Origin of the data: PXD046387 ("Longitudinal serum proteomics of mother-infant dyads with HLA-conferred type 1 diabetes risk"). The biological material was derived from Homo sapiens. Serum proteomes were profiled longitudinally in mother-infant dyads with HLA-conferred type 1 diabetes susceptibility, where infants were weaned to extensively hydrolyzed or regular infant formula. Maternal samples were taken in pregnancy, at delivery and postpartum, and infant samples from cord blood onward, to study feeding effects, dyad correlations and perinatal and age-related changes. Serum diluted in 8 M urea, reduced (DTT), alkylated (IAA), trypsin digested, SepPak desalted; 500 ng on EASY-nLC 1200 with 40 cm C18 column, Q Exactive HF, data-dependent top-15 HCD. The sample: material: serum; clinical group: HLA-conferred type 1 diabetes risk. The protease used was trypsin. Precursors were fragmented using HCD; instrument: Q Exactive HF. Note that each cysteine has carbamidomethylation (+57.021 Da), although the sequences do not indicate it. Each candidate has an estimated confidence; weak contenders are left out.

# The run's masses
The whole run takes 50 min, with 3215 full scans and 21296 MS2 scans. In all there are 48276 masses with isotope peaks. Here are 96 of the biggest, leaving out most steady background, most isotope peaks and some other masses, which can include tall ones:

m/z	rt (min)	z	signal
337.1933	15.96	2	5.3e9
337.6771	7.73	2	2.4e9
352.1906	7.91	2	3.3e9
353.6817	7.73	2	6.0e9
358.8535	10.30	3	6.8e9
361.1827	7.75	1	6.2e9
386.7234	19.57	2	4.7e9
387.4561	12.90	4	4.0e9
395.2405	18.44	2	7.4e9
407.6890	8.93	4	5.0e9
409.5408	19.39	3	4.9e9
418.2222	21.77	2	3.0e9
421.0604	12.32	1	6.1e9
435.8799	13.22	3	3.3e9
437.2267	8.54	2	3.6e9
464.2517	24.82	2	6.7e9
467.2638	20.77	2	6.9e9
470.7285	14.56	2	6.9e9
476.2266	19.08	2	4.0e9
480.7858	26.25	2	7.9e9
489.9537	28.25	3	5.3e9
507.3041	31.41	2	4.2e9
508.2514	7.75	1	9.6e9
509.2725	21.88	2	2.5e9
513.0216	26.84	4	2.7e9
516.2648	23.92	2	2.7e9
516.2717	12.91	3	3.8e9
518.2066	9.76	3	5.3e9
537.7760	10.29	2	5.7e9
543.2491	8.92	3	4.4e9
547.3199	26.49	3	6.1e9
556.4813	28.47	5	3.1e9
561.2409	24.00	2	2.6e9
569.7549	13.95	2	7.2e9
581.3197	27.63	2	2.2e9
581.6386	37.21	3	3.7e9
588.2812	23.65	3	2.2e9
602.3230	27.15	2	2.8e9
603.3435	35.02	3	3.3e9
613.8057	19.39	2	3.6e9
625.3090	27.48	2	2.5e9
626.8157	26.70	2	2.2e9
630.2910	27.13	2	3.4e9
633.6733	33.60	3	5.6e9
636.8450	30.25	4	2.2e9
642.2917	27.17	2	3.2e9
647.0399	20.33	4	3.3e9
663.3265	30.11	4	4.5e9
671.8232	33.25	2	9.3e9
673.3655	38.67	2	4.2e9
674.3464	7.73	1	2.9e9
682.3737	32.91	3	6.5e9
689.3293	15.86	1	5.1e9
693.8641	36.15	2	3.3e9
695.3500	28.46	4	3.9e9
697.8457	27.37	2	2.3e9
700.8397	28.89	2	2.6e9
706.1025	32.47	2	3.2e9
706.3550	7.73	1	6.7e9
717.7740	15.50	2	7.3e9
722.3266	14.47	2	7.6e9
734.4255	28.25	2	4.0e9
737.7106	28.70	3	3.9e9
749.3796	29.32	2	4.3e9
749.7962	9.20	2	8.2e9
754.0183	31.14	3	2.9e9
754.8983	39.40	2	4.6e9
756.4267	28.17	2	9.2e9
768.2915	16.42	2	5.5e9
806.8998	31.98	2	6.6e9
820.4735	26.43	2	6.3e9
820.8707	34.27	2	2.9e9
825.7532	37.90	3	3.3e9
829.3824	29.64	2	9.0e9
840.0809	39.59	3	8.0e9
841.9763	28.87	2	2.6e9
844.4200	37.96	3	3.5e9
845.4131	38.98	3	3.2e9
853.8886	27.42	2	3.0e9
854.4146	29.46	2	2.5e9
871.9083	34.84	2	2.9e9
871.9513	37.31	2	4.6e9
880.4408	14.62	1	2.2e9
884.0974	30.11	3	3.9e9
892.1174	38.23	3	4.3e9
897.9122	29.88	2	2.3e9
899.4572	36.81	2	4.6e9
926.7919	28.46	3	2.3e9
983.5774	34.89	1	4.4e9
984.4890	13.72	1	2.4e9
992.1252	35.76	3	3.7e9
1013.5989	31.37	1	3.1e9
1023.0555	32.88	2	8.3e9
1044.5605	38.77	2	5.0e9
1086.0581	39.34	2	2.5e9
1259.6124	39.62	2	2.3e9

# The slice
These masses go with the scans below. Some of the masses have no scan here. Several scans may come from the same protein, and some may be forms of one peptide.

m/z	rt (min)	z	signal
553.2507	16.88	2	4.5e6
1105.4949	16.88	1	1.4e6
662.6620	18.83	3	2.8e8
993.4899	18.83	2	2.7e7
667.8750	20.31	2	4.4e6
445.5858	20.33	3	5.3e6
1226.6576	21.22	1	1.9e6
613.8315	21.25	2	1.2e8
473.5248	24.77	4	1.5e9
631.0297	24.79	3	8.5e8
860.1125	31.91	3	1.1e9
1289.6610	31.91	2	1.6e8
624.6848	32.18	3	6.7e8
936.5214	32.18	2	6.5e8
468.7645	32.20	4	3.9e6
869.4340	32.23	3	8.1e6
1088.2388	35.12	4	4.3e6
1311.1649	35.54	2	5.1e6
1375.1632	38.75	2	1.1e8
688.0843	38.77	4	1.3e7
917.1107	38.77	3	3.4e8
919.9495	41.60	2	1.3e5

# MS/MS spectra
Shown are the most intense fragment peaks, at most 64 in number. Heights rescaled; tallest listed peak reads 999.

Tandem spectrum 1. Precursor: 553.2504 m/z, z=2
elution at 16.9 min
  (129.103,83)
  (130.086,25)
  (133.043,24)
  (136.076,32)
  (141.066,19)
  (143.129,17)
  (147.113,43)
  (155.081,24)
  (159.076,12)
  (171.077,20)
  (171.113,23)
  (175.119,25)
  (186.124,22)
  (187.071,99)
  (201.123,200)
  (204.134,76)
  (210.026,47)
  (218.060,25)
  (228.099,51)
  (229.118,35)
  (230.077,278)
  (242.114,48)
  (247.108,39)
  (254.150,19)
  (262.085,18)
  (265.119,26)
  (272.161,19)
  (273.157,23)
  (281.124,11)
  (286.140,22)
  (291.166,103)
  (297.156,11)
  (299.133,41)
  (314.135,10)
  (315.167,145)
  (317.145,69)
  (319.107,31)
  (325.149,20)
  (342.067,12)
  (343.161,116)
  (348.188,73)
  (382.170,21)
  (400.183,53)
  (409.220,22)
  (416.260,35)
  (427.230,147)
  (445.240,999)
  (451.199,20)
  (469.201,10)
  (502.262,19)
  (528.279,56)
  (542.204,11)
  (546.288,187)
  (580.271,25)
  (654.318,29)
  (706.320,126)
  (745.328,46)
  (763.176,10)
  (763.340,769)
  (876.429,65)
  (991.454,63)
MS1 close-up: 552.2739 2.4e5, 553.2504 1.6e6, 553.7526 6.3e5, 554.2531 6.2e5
Suggested sequence: [+43.0058]-ADIGCTPGSGK 0.90
Assignments:
129.10: y1-H2O
130.09: y1-NH3
133.04: C(cam) immonium
147.11: y1
155.08: internal PG
171.11: internal IG
186.12: y2-H2O
201.12: internal DI-CO
204.13: y2
218.06: internal GC
229.12: internal DI
230.08: b2
242.11: internal PGS
262.09: internal CT
273.16: y3-H2O
286.14: internal DIG
291.17: y3
299.13: internal PGSG
315.17: a3
319.11: internal GCT
325.15: b3-H2O
343.16: b3
348.19: y4
382.17: y8²⁺
400.18: b4
427.23: y5-H2O
445.24: y5
528.28: y6-H2O
542.20: b5-H2O
546.29: y6
706.32: y7
745.33: y8-H2O
763.34: y8
876.43: y9
991.45: y10

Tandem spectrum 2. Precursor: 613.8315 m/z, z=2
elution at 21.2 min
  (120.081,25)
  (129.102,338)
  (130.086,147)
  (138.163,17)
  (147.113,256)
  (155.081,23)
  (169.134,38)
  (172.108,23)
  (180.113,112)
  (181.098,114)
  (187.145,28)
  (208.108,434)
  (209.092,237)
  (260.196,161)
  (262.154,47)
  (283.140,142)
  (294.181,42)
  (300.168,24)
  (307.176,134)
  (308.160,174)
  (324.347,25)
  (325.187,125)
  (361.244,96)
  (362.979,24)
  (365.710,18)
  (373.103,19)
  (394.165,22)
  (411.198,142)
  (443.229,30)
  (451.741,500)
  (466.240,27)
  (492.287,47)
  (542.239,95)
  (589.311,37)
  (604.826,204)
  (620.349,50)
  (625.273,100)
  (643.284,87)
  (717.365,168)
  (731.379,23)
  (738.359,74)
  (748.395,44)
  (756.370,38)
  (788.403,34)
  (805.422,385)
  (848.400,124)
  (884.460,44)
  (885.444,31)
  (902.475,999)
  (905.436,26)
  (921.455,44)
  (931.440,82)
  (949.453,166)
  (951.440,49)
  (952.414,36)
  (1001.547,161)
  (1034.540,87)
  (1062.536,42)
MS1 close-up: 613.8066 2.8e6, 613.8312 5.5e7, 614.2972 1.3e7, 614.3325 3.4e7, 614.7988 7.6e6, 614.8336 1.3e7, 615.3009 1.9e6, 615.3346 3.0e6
Suggested sequence: QPVPGQQMTLK 0.99
Assignments:
129.10: y1-H2O
130.09: y1-NH3
147.11: y1
155.08: internal PG
208.11: b2-H2O
209.09: b2-NH3
260.20: y2
283.14: internal PGQ
294.18: internal PVP
307.18: b3-H2O
308.16: b3-NH3
325.19: b3
361.24: y3
411.20: internal PGQQ
443.23: y8-NH3²⁺
451.74: y8²⁺
492.29: y4
542.24: internal PGQQM
589.31: b6-H2O
604.83: p-H2O²⁺
620.35: y5
643.28: internal PGQQMT
717.37: b7-H2O
731.38: y6-NH3
748.40: y6
788.40: y7-NH3
805.42: y7
848.40: b8-H2O
884.46: y8-H2O
885.44: y8-NH3
902.48: y8
949.45: b9-H2O
1001.55: y9
1062.54: b10-H2O

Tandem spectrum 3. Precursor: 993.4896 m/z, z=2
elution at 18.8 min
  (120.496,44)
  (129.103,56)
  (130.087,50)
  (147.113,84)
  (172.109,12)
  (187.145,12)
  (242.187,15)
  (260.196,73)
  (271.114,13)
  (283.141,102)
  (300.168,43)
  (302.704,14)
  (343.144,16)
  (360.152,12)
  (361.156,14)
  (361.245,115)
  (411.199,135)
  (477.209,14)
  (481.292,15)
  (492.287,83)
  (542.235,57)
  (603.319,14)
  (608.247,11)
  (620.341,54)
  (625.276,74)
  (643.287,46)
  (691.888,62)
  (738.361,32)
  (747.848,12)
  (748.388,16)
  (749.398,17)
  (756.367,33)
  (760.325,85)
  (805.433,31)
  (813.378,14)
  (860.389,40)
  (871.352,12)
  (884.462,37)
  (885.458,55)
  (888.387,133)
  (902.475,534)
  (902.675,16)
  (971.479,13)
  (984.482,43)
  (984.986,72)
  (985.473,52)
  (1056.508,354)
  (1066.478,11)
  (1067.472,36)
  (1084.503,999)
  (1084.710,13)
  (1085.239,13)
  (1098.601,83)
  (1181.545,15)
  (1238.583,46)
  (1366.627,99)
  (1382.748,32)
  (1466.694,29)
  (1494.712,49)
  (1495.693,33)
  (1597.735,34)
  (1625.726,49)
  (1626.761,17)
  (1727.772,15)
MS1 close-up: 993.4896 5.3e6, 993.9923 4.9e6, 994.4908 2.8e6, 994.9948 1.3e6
Relative to scan 2, this peptide measures about 759.32 Da heavier. Shared peaks include that scan's y1, y2, y3, y4, y5, y6, y7 and y8. Shifted by that mass: that scan's b3 to 1084.50 (b10 here).
Suggested sequence: SGQSEDRQPVPGQQMTLK 0.99
Assignments:
129.10: y1-H2O
130.09: y1-NH3
147.11: y1
242.19: y2-H2O
260.20: y2
283.14: internal PGQ
343.14: internal QMT-H2O
360.15: b4
361.16: internal QMT
361.25: y3
411.20: internal PGQQ
481.29: internal RQPV
492.29: y4
603.32: y5-NH3
620.34: y5
643.29: internal PGQQMT
691.89: y12²⁺
747.85: b14²⁺
748.39: y6
749.40: y13²⁺
760.33: b7
805.43: y7
813.38: b15²⁺
860.39: a8
871.35: b8-NH3
884.46: y8-H2O
885.46: y8-NH3
888.39: b8
902.48: y8
984.48: p-H2O²⁺
984.99: p-NH3²⁺
1056.51: a10
1066.48: b10-H2O
1067.47: b10-NH3
1084.50: b10
1098.60: y10
1181.55: b11
1238.58: b12
1366.63: b13
1382.75: y12
1466.69: a14
1494.71: b14
1597.74: a15
1625.73: b15

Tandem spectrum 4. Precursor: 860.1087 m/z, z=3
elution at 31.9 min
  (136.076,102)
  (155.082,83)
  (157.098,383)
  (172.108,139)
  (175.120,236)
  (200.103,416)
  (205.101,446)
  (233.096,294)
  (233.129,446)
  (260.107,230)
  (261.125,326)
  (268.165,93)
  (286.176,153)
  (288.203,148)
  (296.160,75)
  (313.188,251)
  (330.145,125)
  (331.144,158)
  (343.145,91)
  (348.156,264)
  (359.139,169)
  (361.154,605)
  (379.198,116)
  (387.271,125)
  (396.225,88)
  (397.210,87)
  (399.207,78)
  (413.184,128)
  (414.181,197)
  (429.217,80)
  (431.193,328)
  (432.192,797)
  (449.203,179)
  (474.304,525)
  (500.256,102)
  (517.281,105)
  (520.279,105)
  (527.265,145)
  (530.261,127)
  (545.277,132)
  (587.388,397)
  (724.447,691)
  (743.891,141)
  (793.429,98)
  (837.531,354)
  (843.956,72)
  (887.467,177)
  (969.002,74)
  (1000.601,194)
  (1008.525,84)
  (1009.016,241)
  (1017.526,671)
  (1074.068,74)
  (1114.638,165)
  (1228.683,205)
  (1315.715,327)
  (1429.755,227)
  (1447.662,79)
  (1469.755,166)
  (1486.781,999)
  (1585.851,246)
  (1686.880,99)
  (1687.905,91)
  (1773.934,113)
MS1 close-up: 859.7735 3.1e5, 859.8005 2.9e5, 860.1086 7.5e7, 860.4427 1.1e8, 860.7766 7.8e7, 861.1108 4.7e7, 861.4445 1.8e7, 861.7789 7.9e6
Suggested sequence: TMQALPYSTVGNSNNYLHLSVLR 0.99
Assignments:
136.08: Y immonium
157.10: internal VG
172.11: internal QA-CO
175.12: y1
200.10: internal QA
205.10: a2
233.10: b2
233.13: internal PY-CO
260.11: internal MQ
261.13: internal PY
288.20: y2
313.19: internal QAL
330.15: internal PYS-H2O
331.14: internal MQA
343.15: b3-H2O
348.16: internal PYS
361.15: b3
387.27: y3
414.18: b4-H2O
432.19: b4
449.20: internal PYST
474.30: y4
517.28: a5
527.27: b5-H2O
545.28: b5
587.39: y5
724.45: y6
743.89: y13²⁺
793.43: y14²⁺
837.53: y7
843.96: y15²⁺
887.47: y16²⁺
969.00: y17²⁺
1000.60: y8
1008.53: y18-H2O²⁺
1009.02: y18-NH3²⁺
1017.53: y18²⁺
1074.07: y19²⁺
1114.64: y9
1228.68: y10
1315.72: y11
1429.76: y12
1447.66: b14-NH3
1469.76: y13-NH3
1486.78: y13
1585.85: y14
1773.93: y16

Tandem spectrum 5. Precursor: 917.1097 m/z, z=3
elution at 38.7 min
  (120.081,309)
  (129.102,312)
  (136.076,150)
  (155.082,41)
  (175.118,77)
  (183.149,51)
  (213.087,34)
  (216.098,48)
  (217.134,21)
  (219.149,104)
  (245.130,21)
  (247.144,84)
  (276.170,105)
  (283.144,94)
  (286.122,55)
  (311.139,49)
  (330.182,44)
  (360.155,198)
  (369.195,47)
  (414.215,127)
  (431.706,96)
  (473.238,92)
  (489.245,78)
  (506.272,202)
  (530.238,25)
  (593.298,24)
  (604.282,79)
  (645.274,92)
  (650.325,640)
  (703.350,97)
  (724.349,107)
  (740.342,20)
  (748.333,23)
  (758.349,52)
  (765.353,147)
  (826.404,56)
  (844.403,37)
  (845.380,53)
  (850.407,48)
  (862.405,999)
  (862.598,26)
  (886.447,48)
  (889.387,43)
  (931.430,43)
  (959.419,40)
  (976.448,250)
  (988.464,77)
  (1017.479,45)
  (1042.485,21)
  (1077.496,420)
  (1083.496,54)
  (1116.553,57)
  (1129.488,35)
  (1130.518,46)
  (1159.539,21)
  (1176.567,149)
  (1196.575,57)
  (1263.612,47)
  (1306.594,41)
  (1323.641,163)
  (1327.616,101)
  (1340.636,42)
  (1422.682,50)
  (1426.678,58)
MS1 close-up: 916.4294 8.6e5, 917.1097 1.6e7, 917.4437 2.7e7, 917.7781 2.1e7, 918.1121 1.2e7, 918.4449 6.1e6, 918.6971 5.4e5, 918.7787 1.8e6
Suggested sequence: YFKPGMPFDLMVFVTNPDGSPAYR 0.99
Assignments:
120.08: F immonium
136.08: Y immonium
155.08: internal PG
175.12: y1
213.09: internal PD
216.10: internal TN
217.13: internal PF-CO
219.15: internal VF-CO
245.13: internal PF
247.14: internal VF
276.17: internal FK
283.14: a2
286.12: internal PGM
311.14: b2
360.16: internal PFD
414.22: internal KPGM
431.71: y8²⁺
473.24: internal PFDL
489.25: y4-NH3
506.27: y4
604.28: internal PFDLM
645.27: internal PGMPFD
650.33: y6
703.35: internal PFDLMV
724.35: b6
748.33: y7-NH3
765.35: y7
845.38: y8-NH3
862.41: y8
959.42: y9-NH3
976.45: y9
1077.50: y10
1083.50: b9
1159.54: y11-NH3
1176.57: y11
1196.58: b10
1306.59: y12-NH3
1323.64: y12
1327.62: b11
1426.68: b12

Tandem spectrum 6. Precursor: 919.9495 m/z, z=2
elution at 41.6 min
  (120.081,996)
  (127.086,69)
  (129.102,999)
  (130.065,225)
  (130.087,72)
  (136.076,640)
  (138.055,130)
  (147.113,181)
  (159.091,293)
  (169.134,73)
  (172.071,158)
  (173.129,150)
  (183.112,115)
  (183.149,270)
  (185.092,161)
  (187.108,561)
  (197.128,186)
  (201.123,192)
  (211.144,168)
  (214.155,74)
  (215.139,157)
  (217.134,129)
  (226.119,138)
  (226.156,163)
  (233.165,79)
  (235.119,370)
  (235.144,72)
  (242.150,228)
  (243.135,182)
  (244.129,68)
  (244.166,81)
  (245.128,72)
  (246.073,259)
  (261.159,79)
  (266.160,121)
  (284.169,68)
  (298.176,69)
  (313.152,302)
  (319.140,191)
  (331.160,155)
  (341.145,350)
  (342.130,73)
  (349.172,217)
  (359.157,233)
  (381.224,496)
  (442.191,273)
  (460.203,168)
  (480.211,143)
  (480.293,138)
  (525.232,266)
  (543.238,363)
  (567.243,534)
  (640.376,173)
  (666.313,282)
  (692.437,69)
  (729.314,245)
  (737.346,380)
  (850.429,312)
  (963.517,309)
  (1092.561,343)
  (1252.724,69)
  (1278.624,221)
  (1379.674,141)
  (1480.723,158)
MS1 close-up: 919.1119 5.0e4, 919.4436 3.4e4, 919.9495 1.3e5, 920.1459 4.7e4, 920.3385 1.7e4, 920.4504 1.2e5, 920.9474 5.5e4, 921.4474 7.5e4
Suggested sequence: [+43.0058]-DSITTWEILAVSMSDK 0.80
Assignments:
129.10: y1-H2O
130.09: y1-NH3
147.11: y1
159.09: W immonium
244.13: y2-H2O
246.07: b2
331.16: a3
341.15: b3-H2O
349.17: y3
359.16: b3
442.19: b4-H2O
460.20: b4
480.21: y4
543.24: b5-H2O
567.24: y5
666.31: y6
729.31: b6-H2O
737.35: y7
850.43: y8
963.52: y9
1092.56: y10
1278.62: y11
1379.67: y12
1480.72: y13

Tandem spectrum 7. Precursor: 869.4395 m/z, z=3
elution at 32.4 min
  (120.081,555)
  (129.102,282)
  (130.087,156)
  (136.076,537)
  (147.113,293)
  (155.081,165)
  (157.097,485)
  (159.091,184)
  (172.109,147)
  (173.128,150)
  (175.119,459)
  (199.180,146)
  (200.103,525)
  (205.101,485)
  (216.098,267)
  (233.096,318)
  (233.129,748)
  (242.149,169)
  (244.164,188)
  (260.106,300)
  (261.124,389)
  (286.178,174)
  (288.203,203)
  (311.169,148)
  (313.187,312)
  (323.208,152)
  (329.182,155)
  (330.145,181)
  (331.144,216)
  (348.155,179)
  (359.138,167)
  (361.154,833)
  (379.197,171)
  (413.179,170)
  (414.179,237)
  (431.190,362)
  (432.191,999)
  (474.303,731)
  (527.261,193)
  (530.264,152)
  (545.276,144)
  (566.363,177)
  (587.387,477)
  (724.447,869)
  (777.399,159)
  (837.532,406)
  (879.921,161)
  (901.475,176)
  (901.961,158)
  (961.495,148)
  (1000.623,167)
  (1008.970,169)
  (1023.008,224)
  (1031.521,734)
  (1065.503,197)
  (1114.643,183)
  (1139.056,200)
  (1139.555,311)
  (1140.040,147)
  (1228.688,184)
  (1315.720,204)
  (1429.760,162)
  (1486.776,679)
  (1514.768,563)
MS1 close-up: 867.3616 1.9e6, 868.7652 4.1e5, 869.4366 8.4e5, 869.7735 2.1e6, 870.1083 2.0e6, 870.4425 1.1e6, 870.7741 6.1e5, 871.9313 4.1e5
Against scan 4, this peptide measures about 27.99 Da heavier. Recurring here: that scan's y5, y6, y7, y9, y10, y11, y12 and y13. Moved by the same mass, divided by the ion's charge: scan 4's y18²⁺ to 1031.52.
Suggested sequence: TMQALPYS[+27.9949]TVGNSNNYLHLSVLR 0.50; alternatively TMQALPYST[+27.9949]VGNSNNYLHLSVLR 0.30
The site of the modification is ambiguous.
Assignments (top candidate):
129.10: internal VG-CO
136.08: Y immonium
157.10: internal VG
172.11: internal QA-CO
175.12: y1
200.10: internal QA
205.10: a2
233.10: b2
233.13: internal PY-CO
260.11: internal MQ
261.12: internal PY
288.20: y2
313.19: internal QAL
331.14: internal MQA
361.15: b3
414.18: b4-H2O
432.19: b4
474.30: y4
527.26: b5-H2O
545.28: b5
587.39: y5
724.45: y6
837.53: y7
1023.01: y18-NH3²⁺
1031.52: y18²⁺
1114.64: y9
1228.69: y10
1315.72: y11
1429.76: y12
1486.78: y13

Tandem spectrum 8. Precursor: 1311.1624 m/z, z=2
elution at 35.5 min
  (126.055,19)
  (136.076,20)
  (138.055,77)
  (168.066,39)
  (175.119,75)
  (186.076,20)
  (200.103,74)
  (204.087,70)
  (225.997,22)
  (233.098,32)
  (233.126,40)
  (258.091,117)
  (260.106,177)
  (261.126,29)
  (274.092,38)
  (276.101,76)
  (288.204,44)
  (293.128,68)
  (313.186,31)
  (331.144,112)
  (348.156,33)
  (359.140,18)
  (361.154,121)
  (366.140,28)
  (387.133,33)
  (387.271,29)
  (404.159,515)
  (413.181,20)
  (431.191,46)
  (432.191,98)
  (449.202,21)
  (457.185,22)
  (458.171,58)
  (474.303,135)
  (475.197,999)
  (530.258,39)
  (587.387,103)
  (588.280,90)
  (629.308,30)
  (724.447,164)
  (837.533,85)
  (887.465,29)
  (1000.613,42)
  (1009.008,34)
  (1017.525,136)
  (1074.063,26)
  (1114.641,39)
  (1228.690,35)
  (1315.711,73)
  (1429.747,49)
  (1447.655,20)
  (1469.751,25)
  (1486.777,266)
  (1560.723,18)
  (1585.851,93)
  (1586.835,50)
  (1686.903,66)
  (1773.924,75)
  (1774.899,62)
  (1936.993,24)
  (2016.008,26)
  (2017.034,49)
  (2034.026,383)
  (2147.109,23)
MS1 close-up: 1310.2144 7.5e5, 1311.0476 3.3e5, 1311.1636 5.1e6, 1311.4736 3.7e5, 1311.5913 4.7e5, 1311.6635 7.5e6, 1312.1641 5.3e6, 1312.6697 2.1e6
Compared with scan 4, this peptide measures about 43.01 Da heavier. The peaks in common include scan 4's y11, y12, y13, y14, y16, y16²⁺, y18²⁺ and y19²⁺. Moved by the same mass: scan 4's b2 to 276.10, b3 to 404.16, b4 to 475.20, b5 to 588.28.
Suggested sequence: [+43.0058]-TMQALPYSTVGNSNNYLHLSVLR 0.90
Assignments:
136.08: Y immonium
175.12: y1
200.10: internal QA
258.09: b2-H2O
260.11: internal MQ
276.10: b2
288.20: y2
313.19: internal QAL
331.14: internal MQA
348.16: internal PYS
387.13: b3-NH3
387.27: y3
404.16: b3
449.20: internal PYST
457.19: b4-H2O
458.17: b4-NH3
474.30: y4
475.20: b4
587.39: y5
588.28: b5
724.45: y6
837.53: y7
887.47: y16²⁺
1009.01: y18-NH3²⁺
1017.53: y18²⁺
1074.06: y19²⁺
1114.64: y9
1228.69: y10
1315.71: y11
1429.75: y12
1469.75: y13-NH3
1486.78: y13
1585.85: y14
1686.90: y15
1773.92: y16
1936.99: y17
2034.03: y18
2147.11: y19

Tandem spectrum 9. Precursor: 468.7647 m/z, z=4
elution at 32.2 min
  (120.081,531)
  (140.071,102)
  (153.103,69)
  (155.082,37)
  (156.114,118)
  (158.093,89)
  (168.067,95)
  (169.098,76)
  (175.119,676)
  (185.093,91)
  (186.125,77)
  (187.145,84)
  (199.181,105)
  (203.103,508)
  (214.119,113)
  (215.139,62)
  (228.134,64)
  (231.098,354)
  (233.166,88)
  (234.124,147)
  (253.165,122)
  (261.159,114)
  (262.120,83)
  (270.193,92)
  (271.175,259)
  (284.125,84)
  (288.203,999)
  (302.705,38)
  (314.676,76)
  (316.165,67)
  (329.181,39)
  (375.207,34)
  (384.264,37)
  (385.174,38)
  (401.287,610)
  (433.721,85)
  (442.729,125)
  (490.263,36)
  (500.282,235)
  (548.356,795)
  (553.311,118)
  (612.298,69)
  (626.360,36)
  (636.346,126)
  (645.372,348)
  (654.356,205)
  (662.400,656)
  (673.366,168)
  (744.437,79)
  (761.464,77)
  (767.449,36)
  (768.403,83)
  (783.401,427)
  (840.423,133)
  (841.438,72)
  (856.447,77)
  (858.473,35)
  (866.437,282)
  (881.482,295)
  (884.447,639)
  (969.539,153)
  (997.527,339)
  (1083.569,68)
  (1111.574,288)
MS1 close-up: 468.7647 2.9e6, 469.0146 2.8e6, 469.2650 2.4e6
Suggested sequence: TELRPGETLNVNFLLR 0.99
Assignments:
120.08: F immonium
155.08: internal PG
158.09: y1-NH3
175.12: y1
186.13: internal NV-CO
187.15: internal TL-CO
203.10: a2
214.12: internal NV
215.14: internal TL
228.13: internal LN
231.10: b2
233.17: internal FL-CO
234.12: internal NF-CO
261.16: internal FL
262.12: internal NF
270.19: y2-H2O
271.18: y2-NH3
284.13: internal PGE
288.20: y2
329.18: internal TLN
384.26: y3-NH3
385.17: internal PGET
401.29: y3
433.72: b8-H2O²⁺
442.73: b8²⁺
490.26: b9-H2O²⁺
500.28: b4
548.36: y4
612.30: internal PGETLN
626.36: a6
636.35: b6-H2O
645.37: y5-NH3
654.36: b6
662.40: y5
744.44: y6-NH3
761.46: y6
783.40: b7
856.45: a8
866.44: b8-H2O
884.45: b8
969.54: a9
997.53: b9
1111.57: b10

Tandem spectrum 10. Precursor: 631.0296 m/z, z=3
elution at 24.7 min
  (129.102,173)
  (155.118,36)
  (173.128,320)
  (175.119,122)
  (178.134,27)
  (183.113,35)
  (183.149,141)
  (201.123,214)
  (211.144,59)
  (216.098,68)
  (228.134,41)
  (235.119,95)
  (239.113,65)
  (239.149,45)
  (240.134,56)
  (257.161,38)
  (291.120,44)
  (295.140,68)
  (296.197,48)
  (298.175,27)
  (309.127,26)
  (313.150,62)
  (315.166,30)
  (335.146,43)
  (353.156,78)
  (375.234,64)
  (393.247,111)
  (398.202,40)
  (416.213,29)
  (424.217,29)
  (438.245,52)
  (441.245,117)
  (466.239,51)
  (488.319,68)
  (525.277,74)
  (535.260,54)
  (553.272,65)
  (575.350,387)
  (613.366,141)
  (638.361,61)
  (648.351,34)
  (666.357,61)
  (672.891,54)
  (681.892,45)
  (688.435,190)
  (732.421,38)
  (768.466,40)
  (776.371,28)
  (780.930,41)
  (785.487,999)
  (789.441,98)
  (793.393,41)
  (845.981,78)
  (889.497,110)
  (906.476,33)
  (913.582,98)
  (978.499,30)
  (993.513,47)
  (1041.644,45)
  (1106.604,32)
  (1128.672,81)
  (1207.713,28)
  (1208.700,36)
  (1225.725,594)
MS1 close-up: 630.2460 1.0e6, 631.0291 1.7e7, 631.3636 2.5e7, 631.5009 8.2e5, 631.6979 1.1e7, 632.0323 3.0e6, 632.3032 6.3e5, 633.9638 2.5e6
Suggested sequence: LSINTHPSQKPLSITVR 0.99
Assignments:
173.13: a2
175.12: y1
183.11: b2-H2O
183.15: internal PL-CO
201.12: b2
211.14: internal PL
216.10: internal NT
228.13: internal IN
235.12: internal HP
239.11: internal TH
257.16: y2-NH3
295.14: internal PSQ-H2O
296.20: b3-H2O
298.18: internal PLS
313.15: internal PSQ
315.17: internal SIN
335.15: internal NTH-H2O
353.16: internal NTH
375.23: y3
393.25: y7²⁺
416.21: internal SINT
441.25: internal PSQK
466.24: internal INTH
488.32: y4
575.35: y5
613.37: y11²⁺
638.36: a6
648.35: b6-H2O
666.36: b6
672.89: y12-H2O²⁺
681.89: y12²⁺
688.44: y6
732.42: y13²⁺
768.47: y7-NH3
780.93: y14-NH3²⁺
785.49: y7
789.44: y14²⁺
845.98: y15²⁺
889.50: y16²⁺
913.58: y8
978.50: b9
1041.64: y9
1106.60: b10
1128.67: y10
1207.71: y11-H2O
1208.70: y11-NH3
1225.73: y11

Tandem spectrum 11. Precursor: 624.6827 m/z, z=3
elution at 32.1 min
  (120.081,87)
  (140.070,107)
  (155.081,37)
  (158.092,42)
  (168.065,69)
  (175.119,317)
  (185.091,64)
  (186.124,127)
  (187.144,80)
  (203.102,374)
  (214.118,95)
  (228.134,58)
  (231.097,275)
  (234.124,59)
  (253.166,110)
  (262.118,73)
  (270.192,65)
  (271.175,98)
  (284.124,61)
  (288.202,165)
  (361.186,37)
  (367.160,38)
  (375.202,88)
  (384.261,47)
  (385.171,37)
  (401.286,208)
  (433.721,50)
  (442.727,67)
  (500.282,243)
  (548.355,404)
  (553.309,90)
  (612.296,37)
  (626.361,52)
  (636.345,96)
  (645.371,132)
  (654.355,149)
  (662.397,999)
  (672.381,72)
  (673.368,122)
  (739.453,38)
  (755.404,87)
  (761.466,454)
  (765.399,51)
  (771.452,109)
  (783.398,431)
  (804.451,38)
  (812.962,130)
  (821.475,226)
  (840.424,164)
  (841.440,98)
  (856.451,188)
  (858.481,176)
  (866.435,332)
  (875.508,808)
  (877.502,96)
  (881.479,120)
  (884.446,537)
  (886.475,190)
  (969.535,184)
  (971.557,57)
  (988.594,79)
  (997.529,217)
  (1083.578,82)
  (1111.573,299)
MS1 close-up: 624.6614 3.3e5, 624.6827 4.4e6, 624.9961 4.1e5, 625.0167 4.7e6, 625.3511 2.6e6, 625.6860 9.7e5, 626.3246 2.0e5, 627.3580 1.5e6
Same neutral mass as scan 9, at another charge and at about the same time. Recurring here: scan 9's b9, b10, y1, y2, y3, y4, y5 and y6.
Suggested sequence: TELRPGETLNVNFLLR 0.99
Assignments:
120.08: F immonium
155.08: internal PG
158.09: y1-NH3
175.12: y1
186.12: internal NV-CO
203.10: a2
214.12: internal NV
228.13: internal LN
231.10: b2
234.12: internal NF-CO
262.12: internal NF
270.19: y2-H2O
271.18: y2-NH3
284.12: internal PGE
288.20: y2
361.19: internal VNF
375.20: internal NFL
384.26: y3-NH3
385.17: internal PGET
401.29: y3
433.72: b8-H2O²⁺
442.73: b8²⁺
500.28: b4
548.36: y4
612.30: internal PGETLN
626.36: a6
636.35: b6-H2O
645.37: y5-NH3
654.36: b6
662.40: y5
755.40: a7
761.47: y6
783.40: b7
812.96: y14-NH3²⁺
821.48: y14²⁺
856.45: a8
858.48: y7-NH3
866.44: b8-H2O
875.51: y7
884.45: b8
969.54: a9
971.56: y8-NH3
988.59: y8
997.53: b9
1083.58: a10
1111.57: b10

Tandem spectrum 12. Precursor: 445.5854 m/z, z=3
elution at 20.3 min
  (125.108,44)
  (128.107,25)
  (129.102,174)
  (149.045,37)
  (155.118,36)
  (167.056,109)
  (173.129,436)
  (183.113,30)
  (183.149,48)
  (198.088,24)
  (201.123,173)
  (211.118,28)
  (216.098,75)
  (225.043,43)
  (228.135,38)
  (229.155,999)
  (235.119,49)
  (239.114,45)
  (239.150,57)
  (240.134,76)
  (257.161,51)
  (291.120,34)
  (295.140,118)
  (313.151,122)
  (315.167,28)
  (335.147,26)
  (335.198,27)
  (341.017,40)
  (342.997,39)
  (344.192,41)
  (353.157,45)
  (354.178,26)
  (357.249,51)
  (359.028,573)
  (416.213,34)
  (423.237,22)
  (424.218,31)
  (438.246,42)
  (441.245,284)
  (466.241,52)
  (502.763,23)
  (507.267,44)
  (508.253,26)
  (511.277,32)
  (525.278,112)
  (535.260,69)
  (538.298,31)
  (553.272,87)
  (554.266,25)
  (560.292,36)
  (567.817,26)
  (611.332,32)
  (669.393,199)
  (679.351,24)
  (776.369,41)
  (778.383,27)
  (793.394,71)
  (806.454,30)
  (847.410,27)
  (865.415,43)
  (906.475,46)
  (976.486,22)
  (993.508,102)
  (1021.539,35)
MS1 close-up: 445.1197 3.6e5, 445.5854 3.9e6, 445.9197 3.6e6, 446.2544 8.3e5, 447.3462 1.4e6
Against scan 10, the neutral mass is about 556.33 Da lighter. Shared peaks include scan 10's b2. Moved by the same mass, divided by the ion's charge: scan 10's y7 to 229.16 (y2 here), y8 to 357.25 (y3 here), y11 to 669.39 (y6 here), y11²⁺ to 335.20 (y6²⁺ here), y14²⁺ to 511.28 (y9²⁺ here).
Suggested sequence: LSINTHPSQKPL 0.99
Assignments:
173.13: a2
183.11: b2-H2O
201.12: b2
229.16: y2
295.14: internal PSQ-H2O
313.15: internal PSQ
315.17: internal SIN
335.15: internal NTH-H2O
335.20: y6²⁺
344.19: internal SQK
353.16: internal NTH
357.25: y3
416.21: internal SINT
441.25: internal PSQK
466.24: internal INTH
502.76: y9-NH3²⁺
511.28: y9²⁺
538.30: internal PSQKP
567.82: y10²⁺
611.33: y11²⁺
669.39: y6
806.45: y7
1021.54: y9

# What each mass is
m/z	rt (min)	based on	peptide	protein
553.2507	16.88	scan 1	[+43.0058]-ADIGCTPGSGK	C3
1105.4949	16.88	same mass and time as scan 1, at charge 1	[+43.0058]-ADIGCTPGSGK	C3
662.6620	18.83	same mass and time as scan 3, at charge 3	SGQSEDRQPVPGQQMTLK	C3
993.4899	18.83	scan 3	SGQSEDRQPVPGQQMTLK	C3
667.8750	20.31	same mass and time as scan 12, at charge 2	LSINTHPSQKPL	C3
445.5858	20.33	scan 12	LSINTHPSQKPL	C3
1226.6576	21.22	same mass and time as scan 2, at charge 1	QPVPGQQMTLK	C3
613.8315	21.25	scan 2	QPVPGQQMTLK	C3
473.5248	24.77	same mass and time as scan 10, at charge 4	LSINTHPSQKPLSITVR	C3
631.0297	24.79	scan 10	LSINTHPSQKPLSITVR	C3
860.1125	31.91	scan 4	TMQALPYSTVGNSNNYLHLSVLR	C3
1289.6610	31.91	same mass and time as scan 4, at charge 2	TMQALPYSTVGNSNNYLHLSVLR	C3
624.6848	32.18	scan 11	TELRPGETLNVNFLLR	C3
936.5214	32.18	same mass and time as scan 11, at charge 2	TELRPGETLNVNFLLR	C3
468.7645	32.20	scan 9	TELRPGETLNVNFLLR	C3
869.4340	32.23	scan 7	TMQALPYS[+27.9949]TVGNSNNYLHLSVLR (site uncertain)	C3
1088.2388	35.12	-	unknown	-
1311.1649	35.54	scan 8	[+43.0058]-TMQALPYSTVGNSNNYLHLSVLR	C3
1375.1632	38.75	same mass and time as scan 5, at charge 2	YFKPGMPFDLMVFVTNPDGSPAYR	C3
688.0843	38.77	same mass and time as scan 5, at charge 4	YFKPGMPFDLMVFVTNPDGSPAYR	C3
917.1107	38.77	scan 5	YFKPGMPFDLMVFVTNPDGSPAYR	C3
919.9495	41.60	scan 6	[+43.0058]-DSITTWEILAVSMSDK (uncertain)	C3, if the peptide is right

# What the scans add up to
- Scans 1, 2, 3, 4, 5, 7, 8, 9, 10, 11 and 12: 8 peptides of Complement C3 (C3, P01024). These scans cover residues 363-386, 409-425, 440-478, 567-584 and 623-633 of its 1663 residues. Scan 6 may belong here too.